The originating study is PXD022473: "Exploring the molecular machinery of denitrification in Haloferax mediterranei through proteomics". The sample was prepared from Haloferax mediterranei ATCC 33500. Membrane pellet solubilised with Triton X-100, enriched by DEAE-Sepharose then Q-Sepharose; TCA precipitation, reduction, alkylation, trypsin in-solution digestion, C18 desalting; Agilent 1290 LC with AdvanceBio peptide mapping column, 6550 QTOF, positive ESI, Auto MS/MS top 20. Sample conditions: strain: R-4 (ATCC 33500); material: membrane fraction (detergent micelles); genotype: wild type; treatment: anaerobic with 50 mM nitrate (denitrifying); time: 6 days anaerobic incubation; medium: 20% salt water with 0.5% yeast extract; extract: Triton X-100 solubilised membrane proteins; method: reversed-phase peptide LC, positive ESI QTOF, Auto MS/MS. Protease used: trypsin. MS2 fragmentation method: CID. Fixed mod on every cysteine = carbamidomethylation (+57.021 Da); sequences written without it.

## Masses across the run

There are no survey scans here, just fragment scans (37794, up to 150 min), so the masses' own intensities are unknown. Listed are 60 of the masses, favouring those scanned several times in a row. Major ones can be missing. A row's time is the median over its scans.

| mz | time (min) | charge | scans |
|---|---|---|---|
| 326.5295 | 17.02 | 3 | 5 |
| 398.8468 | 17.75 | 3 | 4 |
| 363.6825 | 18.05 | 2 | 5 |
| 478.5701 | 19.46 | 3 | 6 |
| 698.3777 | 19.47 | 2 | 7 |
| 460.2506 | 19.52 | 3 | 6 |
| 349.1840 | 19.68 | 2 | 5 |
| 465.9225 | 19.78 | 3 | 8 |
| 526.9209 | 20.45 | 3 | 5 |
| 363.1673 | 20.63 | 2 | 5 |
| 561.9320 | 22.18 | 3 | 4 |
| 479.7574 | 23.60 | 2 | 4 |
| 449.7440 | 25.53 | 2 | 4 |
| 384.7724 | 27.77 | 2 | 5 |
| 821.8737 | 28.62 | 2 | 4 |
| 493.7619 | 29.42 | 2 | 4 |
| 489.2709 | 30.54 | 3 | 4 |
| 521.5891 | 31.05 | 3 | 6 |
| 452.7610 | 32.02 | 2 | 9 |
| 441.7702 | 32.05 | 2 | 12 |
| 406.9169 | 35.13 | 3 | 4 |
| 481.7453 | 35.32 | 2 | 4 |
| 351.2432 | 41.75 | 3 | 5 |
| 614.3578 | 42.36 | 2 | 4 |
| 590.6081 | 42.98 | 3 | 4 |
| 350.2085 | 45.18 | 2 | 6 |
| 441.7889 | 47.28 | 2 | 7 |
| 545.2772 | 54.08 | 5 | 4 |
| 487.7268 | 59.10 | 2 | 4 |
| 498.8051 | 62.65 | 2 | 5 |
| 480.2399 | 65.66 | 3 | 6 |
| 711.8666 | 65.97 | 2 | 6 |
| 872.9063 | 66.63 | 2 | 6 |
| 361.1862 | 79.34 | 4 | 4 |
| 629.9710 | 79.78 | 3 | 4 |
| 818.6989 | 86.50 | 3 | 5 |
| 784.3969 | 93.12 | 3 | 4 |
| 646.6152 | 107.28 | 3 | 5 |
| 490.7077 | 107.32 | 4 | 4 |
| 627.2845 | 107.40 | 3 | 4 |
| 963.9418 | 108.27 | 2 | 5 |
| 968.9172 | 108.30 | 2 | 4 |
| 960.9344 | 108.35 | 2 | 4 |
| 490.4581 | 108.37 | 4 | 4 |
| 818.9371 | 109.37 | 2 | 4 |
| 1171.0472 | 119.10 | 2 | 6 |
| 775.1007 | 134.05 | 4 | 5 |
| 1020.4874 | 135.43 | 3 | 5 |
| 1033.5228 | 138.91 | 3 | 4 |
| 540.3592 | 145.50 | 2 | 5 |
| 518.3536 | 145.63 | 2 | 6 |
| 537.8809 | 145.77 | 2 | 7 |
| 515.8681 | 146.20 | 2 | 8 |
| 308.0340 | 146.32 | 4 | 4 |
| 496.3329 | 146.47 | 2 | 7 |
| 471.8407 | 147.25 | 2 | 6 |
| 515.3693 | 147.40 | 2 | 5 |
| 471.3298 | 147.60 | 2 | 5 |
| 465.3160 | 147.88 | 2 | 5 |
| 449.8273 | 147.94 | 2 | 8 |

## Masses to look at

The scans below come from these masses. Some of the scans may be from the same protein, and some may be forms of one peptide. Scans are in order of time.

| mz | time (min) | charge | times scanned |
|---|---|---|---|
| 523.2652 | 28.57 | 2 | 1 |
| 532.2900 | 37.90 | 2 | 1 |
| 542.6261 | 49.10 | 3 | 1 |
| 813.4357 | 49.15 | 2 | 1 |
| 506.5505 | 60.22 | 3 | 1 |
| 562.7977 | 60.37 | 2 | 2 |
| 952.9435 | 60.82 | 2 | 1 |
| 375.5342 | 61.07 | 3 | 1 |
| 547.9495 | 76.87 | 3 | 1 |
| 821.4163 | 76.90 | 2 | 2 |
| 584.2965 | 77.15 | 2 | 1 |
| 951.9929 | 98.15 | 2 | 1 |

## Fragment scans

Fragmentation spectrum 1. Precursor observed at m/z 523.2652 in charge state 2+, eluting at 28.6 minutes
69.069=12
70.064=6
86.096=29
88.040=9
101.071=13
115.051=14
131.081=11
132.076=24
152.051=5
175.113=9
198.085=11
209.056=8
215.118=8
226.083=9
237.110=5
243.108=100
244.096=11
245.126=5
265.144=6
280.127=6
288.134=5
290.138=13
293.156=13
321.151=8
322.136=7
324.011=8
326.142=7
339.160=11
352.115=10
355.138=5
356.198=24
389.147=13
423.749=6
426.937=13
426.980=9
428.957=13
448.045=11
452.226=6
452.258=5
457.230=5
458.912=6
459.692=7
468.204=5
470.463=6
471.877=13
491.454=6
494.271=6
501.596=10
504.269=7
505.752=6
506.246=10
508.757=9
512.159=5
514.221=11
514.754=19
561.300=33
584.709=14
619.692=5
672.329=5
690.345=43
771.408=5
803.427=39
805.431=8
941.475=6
Assignments: {"243.108": "b(2)", "690.345": "y(6)", "803.427": "y(7)", "561.300": "y(5)", "86.096": "Imm-L/I", "356.198": "b(3)", "514.754": "precursor-NH3(2+)", "101.071": "Imm-Q", "339.160": "b(3)-NH3", "226.083": "b(2)-NH3", "88.040": "Imm-D", "215.118": "a(2)", "504.269": "y(4)", "672.329": "y(6)-H2O", "468.204": "b(4)-NH3"}
Potential peptides:
1. NQIEGTLDR - 99%

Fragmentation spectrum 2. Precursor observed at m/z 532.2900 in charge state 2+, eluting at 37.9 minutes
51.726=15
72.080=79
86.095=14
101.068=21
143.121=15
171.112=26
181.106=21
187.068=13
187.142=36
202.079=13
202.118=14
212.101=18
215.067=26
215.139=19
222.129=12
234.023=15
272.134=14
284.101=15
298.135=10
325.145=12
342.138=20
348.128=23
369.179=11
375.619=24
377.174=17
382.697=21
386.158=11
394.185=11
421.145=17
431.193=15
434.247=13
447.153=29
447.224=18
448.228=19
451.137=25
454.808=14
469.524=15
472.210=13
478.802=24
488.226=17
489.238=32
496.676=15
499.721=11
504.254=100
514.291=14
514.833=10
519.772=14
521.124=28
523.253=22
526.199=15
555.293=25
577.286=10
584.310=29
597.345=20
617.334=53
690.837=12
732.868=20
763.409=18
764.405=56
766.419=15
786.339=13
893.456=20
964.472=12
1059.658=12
Assignments: {"504.254": "y(6)", "72.080": "Imm-V", "764.405": "y(8)", "617.334": "b(6)", "171.112": "b(2)", "893.456": "y(9)", "447.224": "b(4)", "272.134": "y(3)-NH3", "86.095": "Imm-L/I", "964.472": "y(10)"}
Potential peptides:
1. VAEFIGASGGR - 90%

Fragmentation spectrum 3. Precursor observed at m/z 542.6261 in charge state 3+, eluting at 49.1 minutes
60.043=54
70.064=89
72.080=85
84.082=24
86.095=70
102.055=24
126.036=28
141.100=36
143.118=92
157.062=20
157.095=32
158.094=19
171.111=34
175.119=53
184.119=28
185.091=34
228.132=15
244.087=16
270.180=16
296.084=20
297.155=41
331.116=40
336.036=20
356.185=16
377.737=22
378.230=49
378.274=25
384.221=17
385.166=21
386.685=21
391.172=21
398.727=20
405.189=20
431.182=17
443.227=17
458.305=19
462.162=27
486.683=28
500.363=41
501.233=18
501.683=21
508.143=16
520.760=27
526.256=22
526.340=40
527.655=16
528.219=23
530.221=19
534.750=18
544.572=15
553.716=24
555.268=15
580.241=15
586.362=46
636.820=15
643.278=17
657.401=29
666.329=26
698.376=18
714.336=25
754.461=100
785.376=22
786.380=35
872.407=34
Assignments: {"754.461": "y(7)", "143.118": "a(2)", "70.064": "Imm-P", "72.080": "Imm-V", "86.095": "Imm-L/I", "60.043": "Imm-S", "175.119": "y(1)", "586.362": "y(5)", "297.155": "int(PAQ)", "171.111": "b(2)", "872.407": "b(9)", "657.401": "y(6)", "714.336": "b(7)", "102.055": "Imm-E", "785.376": "b(8)", "377.737": "y(7)(2+)", "158.094": "y(1)-NH3", "458.305": "y(4)", "501.233": "b(5)"}
Potential peptides:
1. AVSNEVNASPAQVALR - 99%

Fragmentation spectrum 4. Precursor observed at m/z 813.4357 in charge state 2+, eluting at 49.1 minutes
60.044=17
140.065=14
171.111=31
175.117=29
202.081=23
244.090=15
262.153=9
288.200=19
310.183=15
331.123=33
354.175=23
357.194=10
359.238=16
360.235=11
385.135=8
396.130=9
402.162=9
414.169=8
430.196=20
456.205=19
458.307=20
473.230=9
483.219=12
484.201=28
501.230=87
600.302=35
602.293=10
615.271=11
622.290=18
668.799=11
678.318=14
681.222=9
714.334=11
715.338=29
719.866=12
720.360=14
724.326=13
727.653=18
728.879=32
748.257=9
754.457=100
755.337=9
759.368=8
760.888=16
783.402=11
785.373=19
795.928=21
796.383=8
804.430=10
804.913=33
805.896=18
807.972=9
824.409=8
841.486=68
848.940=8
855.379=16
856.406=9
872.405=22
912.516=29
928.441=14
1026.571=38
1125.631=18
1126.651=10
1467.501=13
Same neutral mass as scan 3, in a different charge state and at about the same time. The peaks in common include that scan's b(2), b(5), b(7), b(8), b(9), y(1), y(4) and y(7).
Assignments: {"754.457": "y(7)", "501.230": "b(5)", "841.486": "y(8)", "1026.571": "y(10)", "600.302": "b(6)", "331.123": "int(SNE)", "804.913": "precursor-NH3(2+)", "171.111": "b(2)", "912.516": "y(9)", "175.117": "y(1)", "484.201": "b(5)-NH3", "202.081": "int(SN)", "354.175": "b(4)-H2O", "872.405": "b(9)", "458.307": "y(4)", "785.373": "b(8)", "288.200": "y(2)", "1125.631": "y(11)", "60.044": "Imm-S", "359.238": "y(3)", "855.379": "b(9)-NH3", "244.090": "int(NE)", "483.219": "b(5)-H2O", "719.866": "y(14)-NH3(2+)", "714.334": "b(7)", "804.430": "precursor-H2O(2+)", "473.230": "a(5)"}
Potential peptides:
1. AVSNEVNASPAQVALR - 99%

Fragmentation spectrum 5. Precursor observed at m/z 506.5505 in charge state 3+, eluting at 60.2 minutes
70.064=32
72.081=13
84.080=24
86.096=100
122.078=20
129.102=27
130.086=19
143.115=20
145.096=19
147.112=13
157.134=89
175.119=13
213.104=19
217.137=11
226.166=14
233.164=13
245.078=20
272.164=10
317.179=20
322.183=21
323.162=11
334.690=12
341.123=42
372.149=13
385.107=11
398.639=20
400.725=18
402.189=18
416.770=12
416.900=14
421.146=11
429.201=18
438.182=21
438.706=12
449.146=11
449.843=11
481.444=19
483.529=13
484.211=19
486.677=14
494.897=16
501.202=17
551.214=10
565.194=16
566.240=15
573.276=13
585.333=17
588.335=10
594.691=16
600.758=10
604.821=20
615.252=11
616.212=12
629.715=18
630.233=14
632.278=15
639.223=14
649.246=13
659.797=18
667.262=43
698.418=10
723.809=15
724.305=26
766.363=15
Assignments: no assignments
Potential peptides: unassigned

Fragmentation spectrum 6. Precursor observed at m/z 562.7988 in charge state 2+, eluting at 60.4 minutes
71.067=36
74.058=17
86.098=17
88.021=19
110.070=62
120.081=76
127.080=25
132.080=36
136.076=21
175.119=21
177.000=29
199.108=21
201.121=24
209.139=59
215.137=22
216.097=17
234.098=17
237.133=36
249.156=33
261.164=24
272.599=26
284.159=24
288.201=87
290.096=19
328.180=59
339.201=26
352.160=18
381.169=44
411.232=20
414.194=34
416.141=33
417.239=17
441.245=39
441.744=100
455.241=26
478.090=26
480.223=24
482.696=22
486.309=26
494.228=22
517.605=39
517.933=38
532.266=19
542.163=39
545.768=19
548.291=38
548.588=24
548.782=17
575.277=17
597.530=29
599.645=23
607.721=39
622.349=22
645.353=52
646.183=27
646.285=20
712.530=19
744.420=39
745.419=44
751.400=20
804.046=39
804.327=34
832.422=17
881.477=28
Assignments: {"288.201": "y(2)", "110.070": "Imm-H", "645.353": "y(5)", "381.169": "b(3)", "441.245": "y(7)(2+)", "744.420": "y(6)", "881.477": "y(7)", "480.223": "b(4)", "175.119": "y(1)", "532.266": "y(4)", "86.098": "Imm-L/I", "417.239": "y(3)"}
Potential peptides:
1. GWHVLDEIR - 99%

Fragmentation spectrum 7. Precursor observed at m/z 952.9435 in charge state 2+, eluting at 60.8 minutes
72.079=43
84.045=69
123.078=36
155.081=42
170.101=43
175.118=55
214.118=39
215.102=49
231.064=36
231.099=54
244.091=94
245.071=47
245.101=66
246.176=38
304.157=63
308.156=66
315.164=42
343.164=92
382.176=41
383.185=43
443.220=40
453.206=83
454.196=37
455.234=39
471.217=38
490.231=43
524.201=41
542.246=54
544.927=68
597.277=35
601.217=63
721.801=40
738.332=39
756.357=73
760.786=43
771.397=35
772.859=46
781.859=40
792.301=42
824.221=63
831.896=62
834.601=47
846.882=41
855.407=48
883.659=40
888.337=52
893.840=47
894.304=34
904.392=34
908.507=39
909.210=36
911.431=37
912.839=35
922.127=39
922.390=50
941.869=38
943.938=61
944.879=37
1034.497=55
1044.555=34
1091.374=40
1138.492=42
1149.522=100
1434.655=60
Assignments: {"1149.522": "y(9)", "244.091": "b(2)", "343.164": "b(3)", "453.206": "b(5)-H2O", "756.357": "b(8)", "84.045": "Imm-E-H2O", "304.157": "y(2)", "943.938": "precursor-H2O(2+)", "1434.655": "y(12)", "175.118": "y(1)", "1034.497": "y(8)", "772.859": "y(14)-H2O(2+)", "490.231": "y(3)", "72.079": "Imm-V", "315.164": "a(3)", "382.176": "b(4)-H2O", "781.859": "y(14)(2+)", "738.332": "b(8)-H2O", "471.217": "b(5)", "454.196": "b(5)-NH3", "904.392": "y(7)-NH3"}
Potential peptides:
1. ENVGAADVDLTSDQWER - 99%

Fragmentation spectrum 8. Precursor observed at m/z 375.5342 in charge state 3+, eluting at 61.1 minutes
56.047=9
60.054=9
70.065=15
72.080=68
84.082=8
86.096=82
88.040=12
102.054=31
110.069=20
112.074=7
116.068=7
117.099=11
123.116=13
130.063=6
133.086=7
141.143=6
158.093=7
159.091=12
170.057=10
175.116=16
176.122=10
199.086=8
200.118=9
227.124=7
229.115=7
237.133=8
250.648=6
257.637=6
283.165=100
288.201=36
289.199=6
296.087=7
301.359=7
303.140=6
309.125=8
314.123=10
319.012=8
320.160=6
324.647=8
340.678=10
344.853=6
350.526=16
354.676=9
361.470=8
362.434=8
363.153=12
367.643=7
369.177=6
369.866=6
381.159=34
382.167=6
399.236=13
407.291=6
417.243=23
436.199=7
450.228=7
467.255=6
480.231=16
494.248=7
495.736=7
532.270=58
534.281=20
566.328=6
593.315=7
The same neutral mass as scan 6, at another charge. Recurring here: scan 6's b(4), y(1), y(2), y(3) and y(4).
Assignments: {"86.096": "Imm-L/I", "72.080": "Imm-V", "532.270": "y(4)", "288.201": "y(2)", "102.054": "Imm-E", "417.243": "y(3)", "110.069": "Imm-H", "534.281": "y(8)(2+)", "480.231": "b(4)", "175.116": "y(1)", "399.236": "y(3)-H2O", "363.153": "b(3)-H2O", "88.040": "Imm-D", "159.091": "Imm-W", "354.676": "b(6)(2+)", "200.118": "y(3)-H2O(2+)", "237.133": "int(HV)", "229.115": "int(LD)", "593.315": "b(5)", "158.093": "y(1)-NH3"}
Potential peptides:
1. GWHVLDEIR - 99%

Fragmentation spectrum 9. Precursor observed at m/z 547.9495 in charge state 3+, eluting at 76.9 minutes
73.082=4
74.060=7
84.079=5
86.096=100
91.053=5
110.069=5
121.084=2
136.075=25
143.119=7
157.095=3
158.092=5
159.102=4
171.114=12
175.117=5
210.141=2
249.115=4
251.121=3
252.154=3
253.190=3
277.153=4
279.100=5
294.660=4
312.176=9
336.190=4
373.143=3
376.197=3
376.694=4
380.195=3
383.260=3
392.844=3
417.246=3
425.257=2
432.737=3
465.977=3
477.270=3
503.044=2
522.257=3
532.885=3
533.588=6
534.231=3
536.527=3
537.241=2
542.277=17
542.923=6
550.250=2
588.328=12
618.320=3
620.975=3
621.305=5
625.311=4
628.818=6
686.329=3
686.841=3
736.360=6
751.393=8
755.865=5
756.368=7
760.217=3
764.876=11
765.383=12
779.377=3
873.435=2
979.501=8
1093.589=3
Assignments: {"86.096": "Imm-L/I", "136.075": "Imm-Y", "542.277": "precursor-NH3(3+)", "588.328": "y(4)", "765.383": "y(12)(2+) iso1", "171.114": "b(2)", "764.876": "y(12)(2+)", "312.176": "y(2)", "751.393": "y(5)", "979.501": "y(7)", "756.368": "y(12)-NH3(2+)", "143.119": "a(2)", "74.060": "Imm-T", "736.360": "y(11)(2+)", "175.117": "y(1)", "110.069": "Imm-H", "279.100": "int(DY)", "158.092": "y(1)-NH3", "755.865": "y(12)-H2O(2+)", "277.153": "int(YL)", "432.737": "y(6)(2+)", "376.197": "y(5)(2+)", "522.257": "a(5)", "425.257": "y(3)", "873.435": "b(8)-H2O", "550.250": "b(5)"}
Potential peptides:
1. LGTDYLDLYYIHR - 99%

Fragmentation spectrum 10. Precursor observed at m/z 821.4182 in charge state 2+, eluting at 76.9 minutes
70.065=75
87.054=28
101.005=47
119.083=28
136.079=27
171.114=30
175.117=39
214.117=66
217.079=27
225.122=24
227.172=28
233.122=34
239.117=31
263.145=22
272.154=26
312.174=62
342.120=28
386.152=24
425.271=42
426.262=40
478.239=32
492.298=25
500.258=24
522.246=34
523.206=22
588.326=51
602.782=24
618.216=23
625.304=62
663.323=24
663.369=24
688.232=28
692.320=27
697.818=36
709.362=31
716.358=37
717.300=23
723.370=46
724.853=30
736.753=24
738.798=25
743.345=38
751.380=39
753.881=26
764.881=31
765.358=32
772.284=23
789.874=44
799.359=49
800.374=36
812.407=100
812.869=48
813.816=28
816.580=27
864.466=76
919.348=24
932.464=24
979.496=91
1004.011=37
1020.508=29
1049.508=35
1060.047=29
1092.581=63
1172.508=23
The same neutral mass as scan 9, at another charge and at about the same time. Recurring here: that scan's b(2), y(1), y(2), y(4), y(5), y(7) and y(12)(2+).
Assignments: {"812.407": "precursor-H2O(2+)", "979.496": "y(7)", "864.466": "y(6)", "1092.581": "y(8)", "312.174": "y(2)", "588.326": "y(4)", "175.117": "y(1)", "751.380": "y(5)", "764.881": "y(12)(2+)", "171.114": "b(2)", "272.154": "b(3)", "663.323": "b(6)"}
Potential peptides:
1. LGTDYLDLYYIHR - 99%

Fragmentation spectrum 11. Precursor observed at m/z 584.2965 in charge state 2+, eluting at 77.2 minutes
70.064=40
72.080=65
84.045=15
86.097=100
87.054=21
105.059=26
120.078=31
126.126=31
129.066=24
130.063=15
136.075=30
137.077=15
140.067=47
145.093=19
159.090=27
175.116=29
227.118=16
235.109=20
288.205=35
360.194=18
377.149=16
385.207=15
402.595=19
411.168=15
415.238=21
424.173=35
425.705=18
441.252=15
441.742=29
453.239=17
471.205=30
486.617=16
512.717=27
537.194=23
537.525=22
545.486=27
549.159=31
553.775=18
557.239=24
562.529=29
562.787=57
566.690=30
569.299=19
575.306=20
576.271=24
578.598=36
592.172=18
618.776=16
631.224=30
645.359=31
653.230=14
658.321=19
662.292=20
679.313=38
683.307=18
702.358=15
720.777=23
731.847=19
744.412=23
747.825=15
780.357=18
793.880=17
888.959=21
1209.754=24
Assignments: no assignments
Potential peptides: unidentified

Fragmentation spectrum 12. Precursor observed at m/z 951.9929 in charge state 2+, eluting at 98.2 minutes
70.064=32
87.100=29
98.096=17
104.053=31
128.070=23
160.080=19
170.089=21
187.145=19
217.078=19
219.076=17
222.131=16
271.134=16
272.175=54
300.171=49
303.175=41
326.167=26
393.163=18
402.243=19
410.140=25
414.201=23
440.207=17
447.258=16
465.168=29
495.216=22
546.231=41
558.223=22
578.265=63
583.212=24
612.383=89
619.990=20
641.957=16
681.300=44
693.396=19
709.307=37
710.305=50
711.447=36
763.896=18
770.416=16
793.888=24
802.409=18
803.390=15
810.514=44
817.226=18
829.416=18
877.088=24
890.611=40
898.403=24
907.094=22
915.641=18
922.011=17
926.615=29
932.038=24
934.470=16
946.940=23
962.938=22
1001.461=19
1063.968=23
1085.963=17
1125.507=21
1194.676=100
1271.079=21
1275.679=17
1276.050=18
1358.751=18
Assignments: {"1194.676": "y(12)", "612.383": "y(6)", "272.175": "a(2)", "300.171": "b(2)", "681.300": "a(5)", "810.514": "y(8)", "303.175": "y(3)", "546.231": "b(4)", "709.307": "b(5)", "711.447": "y(7)", "70.064": "Imm-P", "104.053": "Imm-M", "793.888": "y(15)-NH3(2+)", "402.243": "y(4)", "802.409": "y(15)(2+)"}
Potential peptides:
1. WLMDYPDATVVPIVGAR - 99%

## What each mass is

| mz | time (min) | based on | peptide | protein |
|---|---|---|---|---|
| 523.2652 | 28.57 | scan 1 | NQIEGTLDR | Aldo/keto reductase (I3R3B4) |
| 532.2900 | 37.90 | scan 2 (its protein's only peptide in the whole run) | VAEFIGASGGR | nifS (rests on one peptide) |
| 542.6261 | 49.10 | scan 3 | AVSNEVNASPAQVALR | Aldo/keto reductase (I3R3B4) |
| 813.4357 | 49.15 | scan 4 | AVSNEVNASPAQVALR | Aldo/keto reductase (I3R3B4) |
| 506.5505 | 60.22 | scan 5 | unlabelled | - |
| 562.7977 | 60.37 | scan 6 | GWHVLDEIR | Aldo/keto reductase (I3R3B4) |
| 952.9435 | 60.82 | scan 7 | ENVGAADVDLTSDQWER | Aldo/keto reductase (I3R3B4) |
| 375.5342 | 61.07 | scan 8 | GWHVLDEIR | Aldo/keto reductase (I3R3B4) |
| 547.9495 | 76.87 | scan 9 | LGTDYLDLYYIHR | Aldo/keto reductase (I3R3B4) |
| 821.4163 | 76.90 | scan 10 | LGTDYLDLYYIHR | Aldo/keto reductase (I3R3B4) |
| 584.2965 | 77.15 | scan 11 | unlabelled | - |
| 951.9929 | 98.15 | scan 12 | WLMDYPDATVVPIVGAR | Aldo/keto reductase (I3R3B4) |

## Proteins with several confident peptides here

- Scans 1, 3, 4, 6, 7, 8, 9, 10 and 12: 6 peptides of Aldo/keto reductase (HFX_1006, I3R3B4). These scans cover residues 111-132, 261-302 and 309-325 of its 340 residues.